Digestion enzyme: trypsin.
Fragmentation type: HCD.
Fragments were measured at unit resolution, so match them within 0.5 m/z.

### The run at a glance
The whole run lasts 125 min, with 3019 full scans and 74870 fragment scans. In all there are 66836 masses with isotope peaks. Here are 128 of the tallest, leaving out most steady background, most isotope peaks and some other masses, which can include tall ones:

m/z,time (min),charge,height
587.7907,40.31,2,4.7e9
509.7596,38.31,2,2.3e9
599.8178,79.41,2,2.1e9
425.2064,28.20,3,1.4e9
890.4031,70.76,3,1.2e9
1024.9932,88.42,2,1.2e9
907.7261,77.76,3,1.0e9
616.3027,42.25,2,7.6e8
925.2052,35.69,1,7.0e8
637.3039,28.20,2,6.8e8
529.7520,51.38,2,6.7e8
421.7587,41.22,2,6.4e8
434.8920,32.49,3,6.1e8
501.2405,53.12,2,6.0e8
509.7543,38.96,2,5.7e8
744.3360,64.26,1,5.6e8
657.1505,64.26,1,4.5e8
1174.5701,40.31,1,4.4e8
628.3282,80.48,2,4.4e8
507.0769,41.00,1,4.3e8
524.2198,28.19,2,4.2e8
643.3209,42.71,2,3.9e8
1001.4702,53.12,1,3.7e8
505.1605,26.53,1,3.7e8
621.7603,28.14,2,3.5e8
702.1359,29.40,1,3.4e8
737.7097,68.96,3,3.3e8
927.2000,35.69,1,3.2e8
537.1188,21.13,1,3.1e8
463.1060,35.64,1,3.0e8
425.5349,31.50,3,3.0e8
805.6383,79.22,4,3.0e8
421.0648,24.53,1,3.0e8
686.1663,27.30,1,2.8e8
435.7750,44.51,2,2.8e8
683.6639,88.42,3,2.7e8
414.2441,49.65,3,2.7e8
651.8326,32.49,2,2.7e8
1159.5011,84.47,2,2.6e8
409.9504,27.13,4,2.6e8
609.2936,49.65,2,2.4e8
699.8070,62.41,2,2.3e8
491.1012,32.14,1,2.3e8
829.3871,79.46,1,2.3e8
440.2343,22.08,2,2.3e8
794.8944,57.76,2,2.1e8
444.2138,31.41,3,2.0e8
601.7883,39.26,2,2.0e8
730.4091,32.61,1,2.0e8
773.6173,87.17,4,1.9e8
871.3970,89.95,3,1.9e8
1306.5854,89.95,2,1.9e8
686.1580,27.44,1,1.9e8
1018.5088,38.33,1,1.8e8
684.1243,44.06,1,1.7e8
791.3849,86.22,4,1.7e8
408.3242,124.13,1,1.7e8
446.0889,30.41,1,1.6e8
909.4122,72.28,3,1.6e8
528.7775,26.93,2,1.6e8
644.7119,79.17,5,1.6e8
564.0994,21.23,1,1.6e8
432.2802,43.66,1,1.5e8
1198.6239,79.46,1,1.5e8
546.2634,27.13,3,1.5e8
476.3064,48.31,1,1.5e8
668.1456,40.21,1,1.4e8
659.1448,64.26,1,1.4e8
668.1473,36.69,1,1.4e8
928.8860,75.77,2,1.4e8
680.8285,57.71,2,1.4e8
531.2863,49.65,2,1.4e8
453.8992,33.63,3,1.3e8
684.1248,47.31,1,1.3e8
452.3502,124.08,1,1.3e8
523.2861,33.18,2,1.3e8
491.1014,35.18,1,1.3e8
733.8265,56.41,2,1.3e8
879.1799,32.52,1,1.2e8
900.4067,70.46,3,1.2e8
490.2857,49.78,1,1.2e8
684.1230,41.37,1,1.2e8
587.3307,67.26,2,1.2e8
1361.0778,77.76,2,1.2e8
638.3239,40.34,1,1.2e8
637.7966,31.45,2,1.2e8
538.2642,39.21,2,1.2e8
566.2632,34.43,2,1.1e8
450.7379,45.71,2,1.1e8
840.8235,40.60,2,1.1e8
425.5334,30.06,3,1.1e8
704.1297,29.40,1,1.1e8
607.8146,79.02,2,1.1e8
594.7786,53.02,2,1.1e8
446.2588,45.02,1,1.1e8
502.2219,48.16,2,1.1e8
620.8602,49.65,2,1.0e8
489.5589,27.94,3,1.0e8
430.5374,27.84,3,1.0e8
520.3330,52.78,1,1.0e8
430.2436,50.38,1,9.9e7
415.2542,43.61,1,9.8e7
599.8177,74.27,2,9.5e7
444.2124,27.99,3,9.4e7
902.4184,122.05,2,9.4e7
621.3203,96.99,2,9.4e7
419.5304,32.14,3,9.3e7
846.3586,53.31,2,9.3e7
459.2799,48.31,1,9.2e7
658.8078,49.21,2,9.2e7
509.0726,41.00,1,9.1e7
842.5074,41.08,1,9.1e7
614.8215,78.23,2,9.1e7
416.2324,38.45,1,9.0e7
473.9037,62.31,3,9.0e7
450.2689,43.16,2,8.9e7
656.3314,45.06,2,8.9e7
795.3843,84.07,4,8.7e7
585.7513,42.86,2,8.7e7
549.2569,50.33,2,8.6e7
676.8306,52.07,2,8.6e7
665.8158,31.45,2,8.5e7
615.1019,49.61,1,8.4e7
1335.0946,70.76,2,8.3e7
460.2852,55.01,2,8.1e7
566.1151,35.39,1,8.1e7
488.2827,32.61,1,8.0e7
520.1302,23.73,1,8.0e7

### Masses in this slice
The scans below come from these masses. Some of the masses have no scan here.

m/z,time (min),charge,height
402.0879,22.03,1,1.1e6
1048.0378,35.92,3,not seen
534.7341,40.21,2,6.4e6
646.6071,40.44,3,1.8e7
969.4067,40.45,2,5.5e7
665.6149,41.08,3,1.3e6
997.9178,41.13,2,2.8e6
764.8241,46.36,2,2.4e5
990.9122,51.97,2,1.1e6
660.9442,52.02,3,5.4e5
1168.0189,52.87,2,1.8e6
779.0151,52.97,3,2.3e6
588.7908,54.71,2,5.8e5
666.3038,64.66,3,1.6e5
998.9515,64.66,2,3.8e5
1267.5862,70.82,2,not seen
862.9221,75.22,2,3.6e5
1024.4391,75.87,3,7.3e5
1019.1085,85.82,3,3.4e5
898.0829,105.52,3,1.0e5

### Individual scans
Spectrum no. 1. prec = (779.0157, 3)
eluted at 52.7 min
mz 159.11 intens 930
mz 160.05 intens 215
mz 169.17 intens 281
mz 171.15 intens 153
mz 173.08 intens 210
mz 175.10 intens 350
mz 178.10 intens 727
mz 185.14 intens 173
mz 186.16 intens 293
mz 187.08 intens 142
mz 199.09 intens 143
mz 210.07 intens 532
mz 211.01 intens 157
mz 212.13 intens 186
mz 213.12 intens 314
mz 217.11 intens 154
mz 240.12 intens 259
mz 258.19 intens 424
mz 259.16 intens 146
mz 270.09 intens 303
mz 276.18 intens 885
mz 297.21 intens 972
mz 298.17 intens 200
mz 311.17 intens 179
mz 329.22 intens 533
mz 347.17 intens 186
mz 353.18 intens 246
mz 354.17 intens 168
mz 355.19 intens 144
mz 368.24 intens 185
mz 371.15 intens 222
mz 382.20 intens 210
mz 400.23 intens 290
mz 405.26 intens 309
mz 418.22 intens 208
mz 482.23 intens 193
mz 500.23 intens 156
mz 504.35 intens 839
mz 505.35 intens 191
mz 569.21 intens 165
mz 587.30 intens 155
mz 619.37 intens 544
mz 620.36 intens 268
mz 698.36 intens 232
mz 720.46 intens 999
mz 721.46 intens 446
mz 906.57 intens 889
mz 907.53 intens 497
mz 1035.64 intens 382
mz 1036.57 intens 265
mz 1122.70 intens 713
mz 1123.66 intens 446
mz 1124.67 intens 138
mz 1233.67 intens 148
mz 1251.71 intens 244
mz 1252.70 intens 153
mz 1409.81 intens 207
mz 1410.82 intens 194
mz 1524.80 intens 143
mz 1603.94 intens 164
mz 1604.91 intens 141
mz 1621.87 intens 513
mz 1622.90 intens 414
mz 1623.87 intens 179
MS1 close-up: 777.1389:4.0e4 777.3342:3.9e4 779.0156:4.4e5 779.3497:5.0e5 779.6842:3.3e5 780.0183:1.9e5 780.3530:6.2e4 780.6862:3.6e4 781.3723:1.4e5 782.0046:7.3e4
Candidates:
1) SSTAAPAQPDGTESEWTDVETR 0.99
Peaks accounted for: imm. W (159.11), b2+ or y1+ (175.10), y2+ or b3+ (276.18), b4-H2O+ (329.22), b4+ (347.17), b5-H2O+ (400.23), y3+ (405.26), b5+ (418.22), y4+ (504.35), y4+ 13C (505.35), y5+ (619.37), y5+ 13C (620.36), y6+ (720.46), y6+ 13C (721.46), y7+ (906.57), y7+ 13C (907.53), y8+ (1035.64), y8+ 13C (1036.57), y9+ (1122.70), y9+ 13C (1123.66), y10-H2O+ (1233.67), y10+ (1251.71), y10+ 13C (1252.70), y12+ (1409.81), y12+ 13C (1410.82), y13+ (1524.80), y14+ (1621.87), y14+ 13C (1622.90)

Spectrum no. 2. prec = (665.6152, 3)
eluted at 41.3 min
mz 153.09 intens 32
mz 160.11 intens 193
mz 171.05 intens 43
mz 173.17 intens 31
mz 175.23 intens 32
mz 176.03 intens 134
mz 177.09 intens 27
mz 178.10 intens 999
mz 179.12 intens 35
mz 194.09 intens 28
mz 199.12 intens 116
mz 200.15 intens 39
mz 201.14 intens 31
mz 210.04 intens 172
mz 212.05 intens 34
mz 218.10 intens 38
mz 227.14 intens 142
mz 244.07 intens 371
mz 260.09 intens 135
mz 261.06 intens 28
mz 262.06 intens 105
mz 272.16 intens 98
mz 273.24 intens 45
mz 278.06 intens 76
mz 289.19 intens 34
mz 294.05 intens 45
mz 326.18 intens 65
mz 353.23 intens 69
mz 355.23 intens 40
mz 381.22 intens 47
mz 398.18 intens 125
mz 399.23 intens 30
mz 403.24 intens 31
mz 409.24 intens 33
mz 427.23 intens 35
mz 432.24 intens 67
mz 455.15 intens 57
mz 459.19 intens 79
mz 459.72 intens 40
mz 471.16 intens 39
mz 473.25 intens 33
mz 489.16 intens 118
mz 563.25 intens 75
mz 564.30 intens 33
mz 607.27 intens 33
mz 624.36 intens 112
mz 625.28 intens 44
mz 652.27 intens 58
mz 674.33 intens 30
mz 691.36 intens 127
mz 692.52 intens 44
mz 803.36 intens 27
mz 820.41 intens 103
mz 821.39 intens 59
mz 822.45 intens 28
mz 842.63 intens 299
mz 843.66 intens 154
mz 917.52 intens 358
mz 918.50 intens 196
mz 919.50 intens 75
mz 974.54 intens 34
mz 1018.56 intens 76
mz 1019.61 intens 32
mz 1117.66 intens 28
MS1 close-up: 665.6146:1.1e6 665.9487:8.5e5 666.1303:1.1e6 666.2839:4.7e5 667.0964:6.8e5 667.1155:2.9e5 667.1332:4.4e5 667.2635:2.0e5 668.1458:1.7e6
Candidates:
1) [+57.0215]-VDC[+57.0215]GYPEVTPEQC[+57.0215]NNR 0.85
2) something unlisted 0.15
Peaks accounted for: y1+ (175.23), a2+ (244.07), b2+ (272.16), y2+ (289.19), y3+ (403.24), b3+ (432.24), b4+ (489.16), y4+ (563.25), y4+ 13C (564.30), b5+ (652.27), y5-NH3+ (674.33), y5+ (691.36), y5+ 13C (692.52), y6-NH3+ (803.36), y6+ (820.41), y6+ 13C (821.39), y7+ (917.52), y7+ 13C (918.50), y8+ (1018.56), y8+ 13C (1019.61), y9+ (1117.66)

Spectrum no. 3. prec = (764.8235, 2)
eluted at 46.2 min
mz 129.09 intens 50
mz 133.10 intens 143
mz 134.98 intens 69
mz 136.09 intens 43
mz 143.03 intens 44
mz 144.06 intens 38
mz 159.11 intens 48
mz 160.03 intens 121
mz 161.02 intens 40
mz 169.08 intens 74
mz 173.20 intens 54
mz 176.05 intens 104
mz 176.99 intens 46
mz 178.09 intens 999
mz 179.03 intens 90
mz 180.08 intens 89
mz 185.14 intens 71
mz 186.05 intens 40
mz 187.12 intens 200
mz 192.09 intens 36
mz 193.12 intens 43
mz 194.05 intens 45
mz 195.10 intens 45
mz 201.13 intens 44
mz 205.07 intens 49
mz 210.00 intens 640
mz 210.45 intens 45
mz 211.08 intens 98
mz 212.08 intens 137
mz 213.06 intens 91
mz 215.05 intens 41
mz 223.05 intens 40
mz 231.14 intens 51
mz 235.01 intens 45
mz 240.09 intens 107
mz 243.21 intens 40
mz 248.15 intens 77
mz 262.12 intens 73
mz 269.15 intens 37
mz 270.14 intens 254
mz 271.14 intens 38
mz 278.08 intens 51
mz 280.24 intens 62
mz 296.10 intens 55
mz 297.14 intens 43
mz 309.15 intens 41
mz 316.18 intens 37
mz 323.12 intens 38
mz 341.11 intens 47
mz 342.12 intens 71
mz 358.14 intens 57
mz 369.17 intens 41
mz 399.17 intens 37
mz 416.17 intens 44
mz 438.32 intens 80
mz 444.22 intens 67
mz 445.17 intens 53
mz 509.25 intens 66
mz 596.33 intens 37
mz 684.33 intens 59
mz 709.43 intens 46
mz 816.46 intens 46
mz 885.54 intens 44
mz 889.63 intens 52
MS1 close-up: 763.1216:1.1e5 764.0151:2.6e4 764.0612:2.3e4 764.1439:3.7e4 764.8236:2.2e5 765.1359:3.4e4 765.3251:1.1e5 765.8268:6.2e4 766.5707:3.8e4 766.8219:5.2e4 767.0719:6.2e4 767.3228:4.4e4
Candidates:
1) GEEGAPGDPAASLEDN 0.60
2) something unlisted 0.40
Peaks accounted for: y1+ (133.10), a2+ (159.11), b2-H2O+ (169.08), b2+ (187.12), y2-NH3+ (231.14), y2+ (248.15), b3+ (316.18), a5+ (416.17), b5+ (444.22), y8+ (816.46)

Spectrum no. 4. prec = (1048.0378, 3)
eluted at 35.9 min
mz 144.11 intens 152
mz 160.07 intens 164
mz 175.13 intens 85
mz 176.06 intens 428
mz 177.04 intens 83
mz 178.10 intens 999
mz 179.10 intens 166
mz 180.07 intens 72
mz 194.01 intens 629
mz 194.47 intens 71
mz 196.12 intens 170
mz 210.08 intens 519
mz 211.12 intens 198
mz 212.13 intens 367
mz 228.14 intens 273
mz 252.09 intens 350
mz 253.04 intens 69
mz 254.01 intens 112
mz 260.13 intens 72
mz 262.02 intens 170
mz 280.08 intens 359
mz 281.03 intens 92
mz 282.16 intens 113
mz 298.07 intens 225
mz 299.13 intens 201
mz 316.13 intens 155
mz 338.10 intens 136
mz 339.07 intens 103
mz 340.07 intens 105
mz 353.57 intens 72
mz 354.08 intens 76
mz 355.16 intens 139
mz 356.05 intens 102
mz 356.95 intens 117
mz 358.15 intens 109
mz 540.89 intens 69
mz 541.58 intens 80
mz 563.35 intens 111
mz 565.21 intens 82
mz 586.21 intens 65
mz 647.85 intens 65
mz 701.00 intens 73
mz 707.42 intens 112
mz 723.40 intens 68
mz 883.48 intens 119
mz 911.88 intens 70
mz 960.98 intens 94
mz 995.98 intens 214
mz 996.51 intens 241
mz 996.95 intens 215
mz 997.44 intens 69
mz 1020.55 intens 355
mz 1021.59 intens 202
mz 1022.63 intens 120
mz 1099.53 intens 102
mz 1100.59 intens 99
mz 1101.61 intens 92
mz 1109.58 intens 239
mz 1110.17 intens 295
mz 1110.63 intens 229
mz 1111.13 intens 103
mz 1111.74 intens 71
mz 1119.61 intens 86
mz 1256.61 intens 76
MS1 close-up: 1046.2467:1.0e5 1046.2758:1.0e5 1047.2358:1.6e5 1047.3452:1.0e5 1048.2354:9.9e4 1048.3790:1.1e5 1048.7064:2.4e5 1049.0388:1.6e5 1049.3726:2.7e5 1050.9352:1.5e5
Candidates: no reliable match

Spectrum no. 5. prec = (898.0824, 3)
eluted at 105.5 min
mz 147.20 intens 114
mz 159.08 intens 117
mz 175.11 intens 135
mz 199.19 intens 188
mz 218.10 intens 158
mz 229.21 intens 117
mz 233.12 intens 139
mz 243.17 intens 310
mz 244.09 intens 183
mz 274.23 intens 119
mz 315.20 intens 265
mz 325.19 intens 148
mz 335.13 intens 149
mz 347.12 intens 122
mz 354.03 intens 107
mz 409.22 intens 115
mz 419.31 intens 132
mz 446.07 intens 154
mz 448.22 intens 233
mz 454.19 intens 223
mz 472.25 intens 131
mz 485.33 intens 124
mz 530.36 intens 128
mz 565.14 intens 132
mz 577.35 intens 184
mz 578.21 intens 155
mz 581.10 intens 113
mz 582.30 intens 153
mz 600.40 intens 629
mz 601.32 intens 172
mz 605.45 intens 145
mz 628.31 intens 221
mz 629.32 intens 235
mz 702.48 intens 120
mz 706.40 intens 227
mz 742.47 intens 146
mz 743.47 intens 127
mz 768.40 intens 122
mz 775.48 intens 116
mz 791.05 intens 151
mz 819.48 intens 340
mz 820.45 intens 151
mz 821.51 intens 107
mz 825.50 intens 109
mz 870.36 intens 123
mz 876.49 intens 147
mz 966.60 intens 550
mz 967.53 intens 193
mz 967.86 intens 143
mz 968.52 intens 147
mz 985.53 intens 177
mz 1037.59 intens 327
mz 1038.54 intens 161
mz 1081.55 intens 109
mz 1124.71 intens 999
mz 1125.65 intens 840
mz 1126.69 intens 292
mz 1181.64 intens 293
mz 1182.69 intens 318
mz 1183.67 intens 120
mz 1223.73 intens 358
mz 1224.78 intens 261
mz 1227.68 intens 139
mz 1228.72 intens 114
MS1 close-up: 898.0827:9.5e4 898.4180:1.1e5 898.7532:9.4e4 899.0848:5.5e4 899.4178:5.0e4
Candidates:
1) PTGSEQPAGC[+57.0215]LENQVSAFLEEIC[+57.0215]R 0.99
Peaks accounted for: y1+ (175.11), b2+ (199.19), a4+ (315.20), b4-H2O+ (325.19), y2+ (335.13), y3+ (448.22), b5+ (472.25), y4+ (577.35), b6-H2O+ (582.30), b6+ (600.40), b6+ 13C (601.32), b12-H2O++ (605.45), y5+ (706.40), b8+ (768.40), y6+ (819.48), y6+ 13C (820.45), b9+ (825.50), y7+ (966.60), y7+ 13C (967.53), b10+ (985.53), y8+ (1037.59), y8+ 13C (1038.54), b11-NH3+ (1081.55), y9+ (1124.71), y9+ 13C (1125.65), y10+ (1223.73), y10+ 13C (1224.78), b12+ (1227.68), b12+ 13C (1228.72)

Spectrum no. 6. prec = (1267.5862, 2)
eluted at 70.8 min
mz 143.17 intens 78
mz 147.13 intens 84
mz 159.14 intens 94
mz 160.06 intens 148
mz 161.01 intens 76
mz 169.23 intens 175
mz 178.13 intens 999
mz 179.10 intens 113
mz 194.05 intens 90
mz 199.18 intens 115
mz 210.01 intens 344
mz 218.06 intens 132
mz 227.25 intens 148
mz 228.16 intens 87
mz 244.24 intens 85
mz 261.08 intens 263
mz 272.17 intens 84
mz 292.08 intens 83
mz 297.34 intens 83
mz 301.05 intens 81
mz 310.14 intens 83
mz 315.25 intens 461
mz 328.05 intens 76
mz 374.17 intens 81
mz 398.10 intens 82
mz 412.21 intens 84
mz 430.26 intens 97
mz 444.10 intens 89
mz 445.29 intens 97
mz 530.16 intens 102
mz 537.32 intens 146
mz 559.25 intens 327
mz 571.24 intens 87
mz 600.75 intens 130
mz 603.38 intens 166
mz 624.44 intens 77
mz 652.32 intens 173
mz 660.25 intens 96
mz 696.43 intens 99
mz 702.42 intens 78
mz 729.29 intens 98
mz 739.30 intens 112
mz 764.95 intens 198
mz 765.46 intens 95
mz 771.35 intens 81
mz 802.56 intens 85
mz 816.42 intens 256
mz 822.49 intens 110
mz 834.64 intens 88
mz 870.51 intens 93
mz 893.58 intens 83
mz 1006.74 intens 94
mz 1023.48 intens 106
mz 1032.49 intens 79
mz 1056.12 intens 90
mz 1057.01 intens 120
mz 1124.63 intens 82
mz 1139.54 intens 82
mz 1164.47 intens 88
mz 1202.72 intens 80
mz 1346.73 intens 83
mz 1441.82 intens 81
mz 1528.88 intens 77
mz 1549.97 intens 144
Candidates:
1) KEPAC[+57.0215]DDPDTEQAALAAVDYINK 0.90
Peaks accounted for: y1+ (147.13), y2-NH3+ (244.24), y2+ (261.08), y3+ (374.17), y4+ (537.32), y5+ (652.32), b13++ (729.29), b14++ (764.95), y15-H2O++ (802.56), b7+ (816.42), y7+ (822.49), y8+ (893.58), b14+ (1528.88)

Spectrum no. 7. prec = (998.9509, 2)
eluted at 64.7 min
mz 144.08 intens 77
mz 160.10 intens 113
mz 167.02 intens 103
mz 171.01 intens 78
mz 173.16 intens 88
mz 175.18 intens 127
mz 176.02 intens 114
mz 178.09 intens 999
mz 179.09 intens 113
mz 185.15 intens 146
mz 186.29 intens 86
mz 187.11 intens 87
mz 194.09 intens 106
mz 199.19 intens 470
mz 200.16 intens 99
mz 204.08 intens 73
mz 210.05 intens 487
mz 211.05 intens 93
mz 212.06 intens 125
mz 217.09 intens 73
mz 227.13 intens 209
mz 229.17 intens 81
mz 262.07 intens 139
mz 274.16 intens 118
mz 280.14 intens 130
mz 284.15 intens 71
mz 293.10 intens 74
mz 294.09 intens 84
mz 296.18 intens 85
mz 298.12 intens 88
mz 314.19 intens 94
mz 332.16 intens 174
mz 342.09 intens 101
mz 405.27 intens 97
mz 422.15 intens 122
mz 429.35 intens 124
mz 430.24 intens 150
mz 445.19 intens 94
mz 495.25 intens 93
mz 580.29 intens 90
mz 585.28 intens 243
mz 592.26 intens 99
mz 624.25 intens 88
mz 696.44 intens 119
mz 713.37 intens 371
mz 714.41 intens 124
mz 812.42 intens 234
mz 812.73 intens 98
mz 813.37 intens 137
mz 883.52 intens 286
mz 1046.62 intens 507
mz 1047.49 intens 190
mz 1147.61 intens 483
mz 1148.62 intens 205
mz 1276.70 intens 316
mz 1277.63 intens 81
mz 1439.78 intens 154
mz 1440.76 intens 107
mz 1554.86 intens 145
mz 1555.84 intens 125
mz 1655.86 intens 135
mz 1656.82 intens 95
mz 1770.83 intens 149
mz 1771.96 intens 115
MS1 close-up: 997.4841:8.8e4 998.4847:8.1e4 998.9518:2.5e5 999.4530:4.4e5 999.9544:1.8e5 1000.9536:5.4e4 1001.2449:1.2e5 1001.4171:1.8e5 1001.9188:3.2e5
Candidates:
1) IIDTDYETYAVQYSC[+57.0215]R 0.99
Peaks accounted for: y1+ (175.18), a2+ (199.19), b2+ (227.13), a3+ (314.19), y3-NH3+ (405.27), y3+ (422.15), y4+ (585.28), y5-NH3+ (696.44), y5+ (713.37), y5+ 13C (714.41), y6+ (812.42), y7+ (883.52), y8+ (1046.62), y8+ 13C (1047.49), y9+ (1147.61), y9+ 13C (1148.62), y10+ (1276.70), y10+ 13C (1277.63), y11+ (1439.78), y11+ 13C (1440.76), y12+ (1554.86), y12+ 13C (1555.84), y13+ (1655.86), y13+ 13C (1656.82), y14+ (1770.83), y14+ 13C (1771.96)

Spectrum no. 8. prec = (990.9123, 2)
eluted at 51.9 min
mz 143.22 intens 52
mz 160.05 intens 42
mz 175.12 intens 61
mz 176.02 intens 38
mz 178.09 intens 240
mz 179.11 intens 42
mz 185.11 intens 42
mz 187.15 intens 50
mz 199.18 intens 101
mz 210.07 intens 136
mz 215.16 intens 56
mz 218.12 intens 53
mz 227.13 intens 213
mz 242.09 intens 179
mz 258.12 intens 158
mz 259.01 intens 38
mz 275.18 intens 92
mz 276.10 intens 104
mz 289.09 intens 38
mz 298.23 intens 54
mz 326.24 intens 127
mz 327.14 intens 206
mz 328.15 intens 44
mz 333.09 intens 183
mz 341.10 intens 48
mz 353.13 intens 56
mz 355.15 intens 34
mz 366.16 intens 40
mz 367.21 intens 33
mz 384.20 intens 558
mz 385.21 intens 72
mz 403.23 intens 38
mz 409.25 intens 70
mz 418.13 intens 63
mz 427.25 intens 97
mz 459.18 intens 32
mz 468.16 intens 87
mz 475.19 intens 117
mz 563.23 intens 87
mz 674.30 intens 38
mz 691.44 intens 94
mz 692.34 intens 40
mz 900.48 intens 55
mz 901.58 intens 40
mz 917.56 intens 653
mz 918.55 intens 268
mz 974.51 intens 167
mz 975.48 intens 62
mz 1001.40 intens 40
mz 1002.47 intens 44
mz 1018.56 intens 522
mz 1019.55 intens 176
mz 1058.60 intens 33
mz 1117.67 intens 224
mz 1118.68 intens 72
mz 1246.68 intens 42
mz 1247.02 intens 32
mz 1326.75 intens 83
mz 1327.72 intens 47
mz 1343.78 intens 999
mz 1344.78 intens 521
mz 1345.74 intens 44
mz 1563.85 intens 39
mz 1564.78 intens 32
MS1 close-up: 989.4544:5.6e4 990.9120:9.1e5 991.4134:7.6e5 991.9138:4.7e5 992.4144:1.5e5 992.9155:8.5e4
Against scan 2, this peptide measures about 14.01 Da lighter. The peaks in common include that scan's y1+, y2+, y3+, y4+, y5+, y7+, y8+ and y9+. Shifted by that mass: that scan's b2+ to 258.12, b3+ to 418.13, b4+ to 475.19.
Candidates:
1) [+43.0058]-VDC[+57.0215]GYPEVTPEQC[+57.0215]NNR 0.85
2) something unlisted 0.15
Peaks accounted for: b1+ (143.22), y1+ (175.12), b2+ (258.12), y2+ (289.09), y3+ (403.23), b3+ (418.13), b4+ (475.19), y4+ (563.23), y5-NH3+ (674.30), y5+ (691.44), y5+ 13C (692.34), y7-NH3+ (900.48), y7-NH3+ 13C (901.58), y7+ (917.56), y7+ 13C (918.55), y8-NH3+ (1001.40), y8+ (1018.56), y8+ 13C (1019.55), y9+ (1117.67), y9+ 13C (1118.68), y10+ (1246.68), y11-NH3+ (1326.75), y11-NH3+ 13C (1327.72), y11+ (1343.78), y11+ 13C (1344.78), y13+ (1563.85), y13+ 13C (1564.78)

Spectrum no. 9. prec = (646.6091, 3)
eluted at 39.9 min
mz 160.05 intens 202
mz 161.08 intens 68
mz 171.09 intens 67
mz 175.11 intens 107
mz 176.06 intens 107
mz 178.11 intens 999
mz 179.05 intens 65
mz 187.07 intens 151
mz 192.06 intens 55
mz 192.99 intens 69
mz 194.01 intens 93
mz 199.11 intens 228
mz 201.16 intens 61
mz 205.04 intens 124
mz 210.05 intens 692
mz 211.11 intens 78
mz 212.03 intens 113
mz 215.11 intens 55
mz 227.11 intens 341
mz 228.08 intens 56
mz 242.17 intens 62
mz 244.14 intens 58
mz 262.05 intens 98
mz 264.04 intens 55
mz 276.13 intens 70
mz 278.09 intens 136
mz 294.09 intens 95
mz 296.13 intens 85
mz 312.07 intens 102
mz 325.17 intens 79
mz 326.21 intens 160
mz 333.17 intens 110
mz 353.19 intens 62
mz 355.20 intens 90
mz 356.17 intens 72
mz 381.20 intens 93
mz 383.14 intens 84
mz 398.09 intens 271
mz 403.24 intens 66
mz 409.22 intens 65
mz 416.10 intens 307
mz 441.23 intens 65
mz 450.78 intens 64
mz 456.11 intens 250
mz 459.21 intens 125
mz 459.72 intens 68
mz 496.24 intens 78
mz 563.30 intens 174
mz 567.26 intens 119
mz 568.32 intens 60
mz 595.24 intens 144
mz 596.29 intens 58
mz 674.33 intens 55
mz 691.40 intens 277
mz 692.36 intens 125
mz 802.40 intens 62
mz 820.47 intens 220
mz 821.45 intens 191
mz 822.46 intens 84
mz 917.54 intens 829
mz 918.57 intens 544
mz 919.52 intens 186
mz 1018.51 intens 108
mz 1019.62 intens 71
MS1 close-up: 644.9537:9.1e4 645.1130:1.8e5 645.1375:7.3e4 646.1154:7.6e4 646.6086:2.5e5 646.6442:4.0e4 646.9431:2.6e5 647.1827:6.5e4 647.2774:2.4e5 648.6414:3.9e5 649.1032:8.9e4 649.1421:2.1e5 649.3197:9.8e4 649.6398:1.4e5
Relative to scan 2, this peptide measures about 57.02 Da lighter. Recurring here: that scan's y1+, y3+, y4+, y5+, y6+, y7+ and y8+. Moved by the same mass: scan 2's b2+ to 215.11, b5+ to 595.24.
Candidates:
1) VDC[+57.0215]GYPEVTPEQC[+57.0215]NNR 0.99
Peaks accounted for: y1+ (175.11), b2+ (215.11), y3+ (403.24), y4+ (563.30), b5+ (595.24), b5+ 13C (596.29), y5+ (691.40), y6-H2O+ (802.40), y6+ (820.47), y7+ (917.54), y7+ 13C (918.57), y8+ (1018.51), y8+ 13C (1019.62)

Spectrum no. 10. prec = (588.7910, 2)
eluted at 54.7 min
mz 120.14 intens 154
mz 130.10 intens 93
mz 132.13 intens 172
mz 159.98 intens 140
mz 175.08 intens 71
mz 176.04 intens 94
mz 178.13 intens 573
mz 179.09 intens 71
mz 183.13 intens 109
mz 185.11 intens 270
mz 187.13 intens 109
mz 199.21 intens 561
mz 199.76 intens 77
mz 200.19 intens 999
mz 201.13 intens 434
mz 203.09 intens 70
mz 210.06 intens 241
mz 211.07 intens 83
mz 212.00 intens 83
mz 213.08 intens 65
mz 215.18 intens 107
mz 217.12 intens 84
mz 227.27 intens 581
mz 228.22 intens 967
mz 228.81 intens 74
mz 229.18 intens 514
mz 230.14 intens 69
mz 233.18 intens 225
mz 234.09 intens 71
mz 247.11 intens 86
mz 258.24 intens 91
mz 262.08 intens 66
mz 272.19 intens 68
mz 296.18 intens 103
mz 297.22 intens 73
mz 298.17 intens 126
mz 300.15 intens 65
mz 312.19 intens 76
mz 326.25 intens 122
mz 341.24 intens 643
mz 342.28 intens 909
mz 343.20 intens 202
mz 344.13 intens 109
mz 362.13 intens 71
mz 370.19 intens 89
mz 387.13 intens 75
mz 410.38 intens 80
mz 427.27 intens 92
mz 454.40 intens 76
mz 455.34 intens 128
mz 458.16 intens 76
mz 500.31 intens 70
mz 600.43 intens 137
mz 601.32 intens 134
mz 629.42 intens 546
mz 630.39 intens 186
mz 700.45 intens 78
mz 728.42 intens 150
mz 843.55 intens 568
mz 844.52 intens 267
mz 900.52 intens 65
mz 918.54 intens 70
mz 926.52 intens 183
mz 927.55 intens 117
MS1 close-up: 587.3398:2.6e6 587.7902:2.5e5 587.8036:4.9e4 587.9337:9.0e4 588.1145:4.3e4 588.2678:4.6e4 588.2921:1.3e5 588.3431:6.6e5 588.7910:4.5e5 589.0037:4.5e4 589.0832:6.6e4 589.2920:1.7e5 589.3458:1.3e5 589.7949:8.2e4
Candidates:
1) DRDLEVDTTL 0.90
Peaks accounted for: y1+ (132.13), y2-H2O+ (215.18), y2+ (233.18), b2+ (272.19), b3-NH3+ (370.19), b3+ (387.13), b4+ (500.31), b5+ (629.42), b5+ 13C (630.39), a6+ (700.45), b6+ (728.42), b7+ (843.55), b7+ 13C (844.52), b8-H2O+ (926.52), b8-H2O+ 13C (927.55)

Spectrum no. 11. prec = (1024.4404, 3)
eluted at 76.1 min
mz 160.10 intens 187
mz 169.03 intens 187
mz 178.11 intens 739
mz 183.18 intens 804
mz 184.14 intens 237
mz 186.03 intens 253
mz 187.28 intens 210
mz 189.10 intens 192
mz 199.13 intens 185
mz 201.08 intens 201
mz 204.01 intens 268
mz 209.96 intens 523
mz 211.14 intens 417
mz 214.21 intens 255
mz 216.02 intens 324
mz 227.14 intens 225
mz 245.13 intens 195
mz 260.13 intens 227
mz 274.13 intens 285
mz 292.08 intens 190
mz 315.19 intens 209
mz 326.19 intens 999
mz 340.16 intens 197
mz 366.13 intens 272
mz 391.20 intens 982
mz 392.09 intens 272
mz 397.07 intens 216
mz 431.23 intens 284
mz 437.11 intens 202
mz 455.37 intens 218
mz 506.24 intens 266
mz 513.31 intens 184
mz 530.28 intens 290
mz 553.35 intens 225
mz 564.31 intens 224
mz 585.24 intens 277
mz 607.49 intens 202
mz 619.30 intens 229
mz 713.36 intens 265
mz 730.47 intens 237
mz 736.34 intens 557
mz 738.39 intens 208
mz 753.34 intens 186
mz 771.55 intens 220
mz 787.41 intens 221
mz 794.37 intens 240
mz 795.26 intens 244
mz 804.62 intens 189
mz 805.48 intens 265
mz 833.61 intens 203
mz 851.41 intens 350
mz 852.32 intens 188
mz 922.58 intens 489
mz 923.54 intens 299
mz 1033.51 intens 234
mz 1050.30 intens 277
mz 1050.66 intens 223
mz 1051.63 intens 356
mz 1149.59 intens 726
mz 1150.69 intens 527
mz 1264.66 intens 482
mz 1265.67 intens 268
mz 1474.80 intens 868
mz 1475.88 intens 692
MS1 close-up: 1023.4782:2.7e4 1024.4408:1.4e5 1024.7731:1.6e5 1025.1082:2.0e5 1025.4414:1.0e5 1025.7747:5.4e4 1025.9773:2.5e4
Candidates:
1) TNTNVNC[+57.0215]PIEC[+57.0215]FM[+15.9949]PLDVQADTEDSRE 0.98
Peaks accounted for: b2-NH3+ (199.13), b2+ (216.02), y3+ (391.20), y3+ 13C (392.09), b4+ (431.23), y4+ (506.24), b5-NH3+ (513.31), b5+ (530.28), y6+ (736.34), b7-NH3+ (787.41), y7+ (851.41), y7+ 13C (852.32), y8+ (922.58), y8+ 13C (923.54), y9-NH3+ (1033.51), y10+ (1149.59), y10+ 13C (1150.69), y11+ (1264.66), y11+ 13C (1265.67), y13+ (1474.80), y13+ 13C (1475.88)

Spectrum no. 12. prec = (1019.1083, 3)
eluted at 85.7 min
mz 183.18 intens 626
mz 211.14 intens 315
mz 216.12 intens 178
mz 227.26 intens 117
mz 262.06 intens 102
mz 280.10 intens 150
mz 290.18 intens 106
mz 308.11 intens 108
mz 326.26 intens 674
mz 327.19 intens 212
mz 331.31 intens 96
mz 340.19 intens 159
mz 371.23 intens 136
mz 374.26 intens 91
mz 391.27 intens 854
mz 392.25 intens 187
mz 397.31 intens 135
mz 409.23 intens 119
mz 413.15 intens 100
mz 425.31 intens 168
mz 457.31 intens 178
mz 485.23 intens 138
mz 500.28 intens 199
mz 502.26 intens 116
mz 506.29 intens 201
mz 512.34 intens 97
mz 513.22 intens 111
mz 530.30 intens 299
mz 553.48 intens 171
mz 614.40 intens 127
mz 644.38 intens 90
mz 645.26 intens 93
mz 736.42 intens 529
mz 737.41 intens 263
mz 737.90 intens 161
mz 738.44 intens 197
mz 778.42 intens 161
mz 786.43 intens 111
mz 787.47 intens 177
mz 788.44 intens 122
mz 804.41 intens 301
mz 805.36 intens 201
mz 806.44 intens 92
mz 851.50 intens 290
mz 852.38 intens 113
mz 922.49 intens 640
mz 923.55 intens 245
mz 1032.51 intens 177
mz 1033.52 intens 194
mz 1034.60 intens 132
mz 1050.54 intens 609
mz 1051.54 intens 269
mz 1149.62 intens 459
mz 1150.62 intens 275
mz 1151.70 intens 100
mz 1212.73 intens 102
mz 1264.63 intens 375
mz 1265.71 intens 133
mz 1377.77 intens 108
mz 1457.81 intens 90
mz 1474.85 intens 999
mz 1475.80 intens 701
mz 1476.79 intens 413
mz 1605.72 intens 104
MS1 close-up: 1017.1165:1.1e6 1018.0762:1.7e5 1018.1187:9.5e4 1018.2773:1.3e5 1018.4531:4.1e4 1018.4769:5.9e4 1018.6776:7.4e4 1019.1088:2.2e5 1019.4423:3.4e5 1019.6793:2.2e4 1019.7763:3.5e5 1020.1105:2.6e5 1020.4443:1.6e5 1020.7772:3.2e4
Relative to scan 11, the neutral mass is about 16.00 Da lighter. The peaks in common include that scan's y3+, y4+, y6+, y7+, y8+, y10+, y11+ and y13+.
Candidates:
1) TNTNVNC[+57.0215]PIEC[+57.0215]FMPLDVQADTEDSRE 0.99
Peaks accounted for: b2+ (216.12), y3-NH3+ (374.26), y3+ (391.27), y3+ 13C (392.25), y4+ (506.29), b5-H2O+ (512.34), b5+ (530.30), b6+ (644.38), y6+ (736.42), y6+ 13C (737.41), y13++ (737.90), b7-H2O+ (786.43), b7-NH3+ (787.47), b7+ (804.41), b7+ 13C (805.36), y7+ (851.50), y7+ 13C (852.38), y8+ (922.49), y8+ 13C (923.55), y9-H2O+ (1032.51), y9-NH3+ (1033.52), y9-NH3+ 13C (1034.60), y9+ (1050.54), y9+ 13C (1051.54), y10+ (1149.62), y10+ 13C (1150.62), y11+ (1264.63), y11+ 13C (1265.71), y12+ (1377.77), y13+ (1474.85), y13+ 13C (1475.80), y14+ (1605.72)

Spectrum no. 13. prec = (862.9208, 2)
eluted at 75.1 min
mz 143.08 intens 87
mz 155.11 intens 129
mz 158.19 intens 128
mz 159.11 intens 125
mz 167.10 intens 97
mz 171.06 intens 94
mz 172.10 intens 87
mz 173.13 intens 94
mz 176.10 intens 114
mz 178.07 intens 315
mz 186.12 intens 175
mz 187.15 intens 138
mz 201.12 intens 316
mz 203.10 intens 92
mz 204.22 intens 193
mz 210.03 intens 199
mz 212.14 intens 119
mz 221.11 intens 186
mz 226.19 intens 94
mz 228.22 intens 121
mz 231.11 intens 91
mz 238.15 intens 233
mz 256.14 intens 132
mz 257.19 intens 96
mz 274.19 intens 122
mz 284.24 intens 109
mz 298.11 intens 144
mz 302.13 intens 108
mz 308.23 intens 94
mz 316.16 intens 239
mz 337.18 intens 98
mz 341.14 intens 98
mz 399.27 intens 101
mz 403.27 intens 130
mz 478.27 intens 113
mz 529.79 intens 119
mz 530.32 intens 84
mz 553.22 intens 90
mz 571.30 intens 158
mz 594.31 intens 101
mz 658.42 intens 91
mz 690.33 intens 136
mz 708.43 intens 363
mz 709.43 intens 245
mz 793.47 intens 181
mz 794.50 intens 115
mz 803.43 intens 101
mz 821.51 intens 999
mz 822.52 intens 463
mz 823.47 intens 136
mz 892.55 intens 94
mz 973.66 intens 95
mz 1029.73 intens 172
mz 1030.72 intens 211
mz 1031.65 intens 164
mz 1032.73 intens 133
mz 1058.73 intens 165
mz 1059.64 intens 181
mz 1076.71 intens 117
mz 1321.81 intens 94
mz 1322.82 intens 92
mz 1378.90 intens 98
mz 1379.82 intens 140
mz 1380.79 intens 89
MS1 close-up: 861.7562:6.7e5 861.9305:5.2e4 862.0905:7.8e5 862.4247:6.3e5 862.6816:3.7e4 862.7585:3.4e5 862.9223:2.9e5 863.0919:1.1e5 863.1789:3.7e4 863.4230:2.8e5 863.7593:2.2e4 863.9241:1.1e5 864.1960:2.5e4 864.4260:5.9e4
Candidates:
1) AVGHLDDLPGTLSDLSD 0.90
Peaks accounted for: a2+ (143.08), b2+ (171.06), y2-H2O+ (203.10), y2+ (221.11), b3+ (228.22), a4+ (337.18), b5+ (478.27), b7-H2O+ (690.33), b7+ (708.43), b8-H2O+ (803.43), b8+ (821.51), b8+ 13C (822.52), b11-H2O+ (1058.73), b11+ (1076.71)

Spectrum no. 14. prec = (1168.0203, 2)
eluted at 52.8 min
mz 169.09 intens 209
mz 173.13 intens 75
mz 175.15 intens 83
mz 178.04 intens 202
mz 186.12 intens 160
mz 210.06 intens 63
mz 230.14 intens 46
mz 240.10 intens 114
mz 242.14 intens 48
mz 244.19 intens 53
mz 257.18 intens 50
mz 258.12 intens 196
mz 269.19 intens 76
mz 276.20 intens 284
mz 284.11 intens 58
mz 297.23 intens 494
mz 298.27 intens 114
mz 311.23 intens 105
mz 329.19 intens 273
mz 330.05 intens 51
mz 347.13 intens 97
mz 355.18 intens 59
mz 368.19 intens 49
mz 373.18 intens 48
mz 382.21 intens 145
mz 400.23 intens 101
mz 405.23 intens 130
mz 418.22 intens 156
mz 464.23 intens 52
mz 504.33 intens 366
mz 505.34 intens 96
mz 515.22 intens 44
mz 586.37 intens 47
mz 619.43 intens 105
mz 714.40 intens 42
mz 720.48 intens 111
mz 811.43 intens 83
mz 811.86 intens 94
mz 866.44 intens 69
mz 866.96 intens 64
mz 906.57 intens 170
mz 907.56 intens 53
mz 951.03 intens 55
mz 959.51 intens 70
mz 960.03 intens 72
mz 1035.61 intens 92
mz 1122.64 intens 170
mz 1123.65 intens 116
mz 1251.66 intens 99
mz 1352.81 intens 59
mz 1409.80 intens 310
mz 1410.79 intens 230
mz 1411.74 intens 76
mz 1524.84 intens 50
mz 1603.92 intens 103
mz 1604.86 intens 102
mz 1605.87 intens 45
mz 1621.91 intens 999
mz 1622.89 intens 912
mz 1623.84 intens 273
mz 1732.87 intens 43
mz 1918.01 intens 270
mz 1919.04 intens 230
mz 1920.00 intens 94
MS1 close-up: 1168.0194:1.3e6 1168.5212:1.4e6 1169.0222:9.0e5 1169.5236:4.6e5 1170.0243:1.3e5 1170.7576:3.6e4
Same neutral mass as scan 1, at another charge and at about the same time. Shared peaks include scan 1's y6+, y7+, y8+, y9+, y10+, y12+, y13+ and y14+.
Candidates:
1) SSTAAPAQPDGTESEWTDVETR 0.99
Peaks accounted for: b2+ or y1+ (175.15), b3-H2O+ or y2-H2O+ (258.12), b3+ or y2+ (276.20), b4-H2O+ (329.19), b4+ (347.13), b5-H2O+ (400.23), y3+ (405.23), b5+ (418.22), y4+ (504.33), y4+ 13C (505.34), b6+ (515.22), b7+ (586.37), y5+ (619.43), b8+ (714.40), y6+ (720.48), b9+ (811.43), y15-H2O++ (866.44), y7+ (906.57), y7+ 13C (907.56), y17++ (959.51), y8+ (1035.61), y9+ (1122.64), y9+ 13C (1123.65), y10+ (1251.66), y11+ (1352.81), y12+ (1409.80), y12+ 13C (1410.79), y13+ (1524.84), y14-H2O+ (1603.92), y14-H2O+ 13C (1604.86), y14+ (1621.91), y14+ 13C (1622.89), y15-NH3+ (1732.87), y17+ (1918.01), y17+ 13C (1919.04)

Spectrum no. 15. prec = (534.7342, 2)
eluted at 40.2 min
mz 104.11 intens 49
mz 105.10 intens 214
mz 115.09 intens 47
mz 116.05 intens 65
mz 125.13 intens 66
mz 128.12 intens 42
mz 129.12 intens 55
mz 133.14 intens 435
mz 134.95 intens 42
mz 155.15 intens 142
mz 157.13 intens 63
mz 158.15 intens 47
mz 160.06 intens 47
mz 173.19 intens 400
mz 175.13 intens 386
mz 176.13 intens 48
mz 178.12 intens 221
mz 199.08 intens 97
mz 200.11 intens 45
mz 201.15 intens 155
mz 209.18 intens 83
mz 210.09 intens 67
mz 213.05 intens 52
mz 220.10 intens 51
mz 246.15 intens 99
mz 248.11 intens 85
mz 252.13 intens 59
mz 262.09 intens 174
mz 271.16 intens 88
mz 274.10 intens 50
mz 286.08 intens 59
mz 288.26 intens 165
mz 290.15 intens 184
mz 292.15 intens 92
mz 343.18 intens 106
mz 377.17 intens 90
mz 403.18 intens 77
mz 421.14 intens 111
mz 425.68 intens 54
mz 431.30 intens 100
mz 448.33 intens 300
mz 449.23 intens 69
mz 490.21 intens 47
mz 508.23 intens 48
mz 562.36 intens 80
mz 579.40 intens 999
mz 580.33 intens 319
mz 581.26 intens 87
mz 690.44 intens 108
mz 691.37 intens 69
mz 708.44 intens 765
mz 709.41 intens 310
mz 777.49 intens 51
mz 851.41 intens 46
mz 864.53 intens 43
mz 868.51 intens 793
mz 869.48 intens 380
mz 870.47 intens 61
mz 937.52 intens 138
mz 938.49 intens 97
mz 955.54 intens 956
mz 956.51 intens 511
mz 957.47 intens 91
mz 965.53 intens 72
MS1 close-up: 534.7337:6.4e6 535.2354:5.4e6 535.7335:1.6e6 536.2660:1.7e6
Candidates:
1) LSC[+57.0215]EMC[+57.0215]IR 0.99
Peaks accounted for: imm. M (104.11), y1-H2O+ (157.13), a2+ (173.19), y1+ (175.13), b2+ (201.15), y2-NH3+ (271.16), y2+ (288.26), y4++ (290.15), b3-H2O+ (343.18), y3-NH3+ (431.30), y3+ (448.33), y3+ 13C (449.23), b4+ (490.21), y4-NH3+ (562.36), y4+ (579.40), y4+ 13C (580.33), y5-H2O+ (690.44), y5+ (708.44), y5+ 13C (709.41), y6-NH3+ (851.41), y6+ (868.51), y6+ 13C (869.48), y7-H2O+ (937.52), y7-H2O+ 13C (938.49), y7+ (955.54), y7+ 13C (956.51)

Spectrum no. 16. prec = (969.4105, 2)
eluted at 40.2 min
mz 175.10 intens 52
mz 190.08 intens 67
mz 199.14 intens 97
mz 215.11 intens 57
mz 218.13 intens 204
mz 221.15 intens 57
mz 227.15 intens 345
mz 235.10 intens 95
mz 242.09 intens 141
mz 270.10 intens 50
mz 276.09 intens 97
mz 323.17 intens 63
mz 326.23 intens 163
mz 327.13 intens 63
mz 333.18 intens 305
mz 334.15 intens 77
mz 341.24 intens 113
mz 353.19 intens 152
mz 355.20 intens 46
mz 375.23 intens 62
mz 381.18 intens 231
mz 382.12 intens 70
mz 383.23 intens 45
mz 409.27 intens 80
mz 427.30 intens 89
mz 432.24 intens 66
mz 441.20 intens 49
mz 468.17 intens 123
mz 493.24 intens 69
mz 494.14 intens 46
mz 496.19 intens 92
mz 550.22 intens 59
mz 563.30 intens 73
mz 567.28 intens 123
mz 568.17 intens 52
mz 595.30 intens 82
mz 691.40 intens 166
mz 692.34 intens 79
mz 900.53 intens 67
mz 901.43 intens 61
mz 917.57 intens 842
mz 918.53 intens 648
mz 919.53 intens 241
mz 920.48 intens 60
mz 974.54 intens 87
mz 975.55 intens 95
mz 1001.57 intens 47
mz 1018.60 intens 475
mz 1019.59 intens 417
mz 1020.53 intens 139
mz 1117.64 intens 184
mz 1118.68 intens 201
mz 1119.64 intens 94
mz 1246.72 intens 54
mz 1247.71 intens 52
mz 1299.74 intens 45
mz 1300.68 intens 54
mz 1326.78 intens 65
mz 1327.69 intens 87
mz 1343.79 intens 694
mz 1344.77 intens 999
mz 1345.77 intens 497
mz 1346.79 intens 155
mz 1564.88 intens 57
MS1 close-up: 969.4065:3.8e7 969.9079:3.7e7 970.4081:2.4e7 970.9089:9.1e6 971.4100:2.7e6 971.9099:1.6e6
The same neutral mass as scan 9, in a different charge state and at about the same time. Shared peaks include that scan's b2+, b5+, y4+, y5+, y7+ and y8+.
Candidates:
1) VDC[+57.0215]GYPEVTPEQC[+57.0215]NNR 0.99
Peaks accounted for: b2+ (215.11), b3+ (375.23), b4+ (432.24), y4+ (563.30), a5+ (567.28), b5+ (595.30), y5+ (691.40), y7-NH3+ (900.53), y7+ (917.57), y8-NH3+ (1001.57), y8+ (1018.60), y9+ (1117.64), b10+ (1118.68), b10+ 13C (1119.64), y10+ (1246.72), b11+ (1247.71), y11-NH3+ (1326.78), y11+ (1343.79)

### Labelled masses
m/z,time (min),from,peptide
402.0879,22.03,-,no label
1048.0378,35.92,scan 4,no label
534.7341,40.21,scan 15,LSC[+57.0215]EMC[+57.0215]IR
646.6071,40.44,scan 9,VDC[+57.0215]GYPEVTPEQC[+57.0215]NNR
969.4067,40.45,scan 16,VDC[+57.0215]GYPEVTPEQC[+57.0215]NNR
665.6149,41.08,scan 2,[+57.0215]-VDC[+57.0215]GYPEVTPEQC[+57.0215]NNR
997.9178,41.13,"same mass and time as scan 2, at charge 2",[+57.0215]-VDC[+57.0215]GYPEVTPEQC[+57.0215]NNR
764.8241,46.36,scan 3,GEEGAPGDPAASLEDN (uncertain)
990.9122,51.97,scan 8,[+43.0058]-VDC[+57.0215]GYPEVTPEQC[+57.0215]NNR
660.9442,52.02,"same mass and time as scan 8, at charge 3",[+43.0058]-VDC[+57.0215]GYPEVTPEQC[+57.0215]NNR
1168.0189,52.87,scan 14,SSTAAPAQPDGTESEWTDVETR
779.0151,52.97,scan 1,SSTAAPAQPDGTESEWTDVETR
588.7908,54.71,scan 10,DRDLEVDTTL
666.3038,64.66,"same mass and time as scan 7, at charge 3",IIDTDYETYAVQYSC[+57.0215]R
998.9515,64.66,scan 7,IIDTDYETYAVQYSC[+57.0215]R
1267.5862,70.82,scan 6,KEPAC[+57.0215]DDPDTEQAALAAVDYINK
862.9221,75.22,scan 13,AVGHLDDLPGTLSDLSD
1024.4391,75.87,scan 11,TNTNVNC[+57.0215]PIEC[+57.0215]FM[+15.9949]PLDVQADTEDSRE
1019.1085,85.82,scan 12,TNTNVNC[+57.0215]PIEC[+57.0215]FMPLDVQADTEDSRE
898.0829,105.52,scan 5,PTGSEQPAGC[+57.0215]LENQVSAFLEEIC[+57.0215]R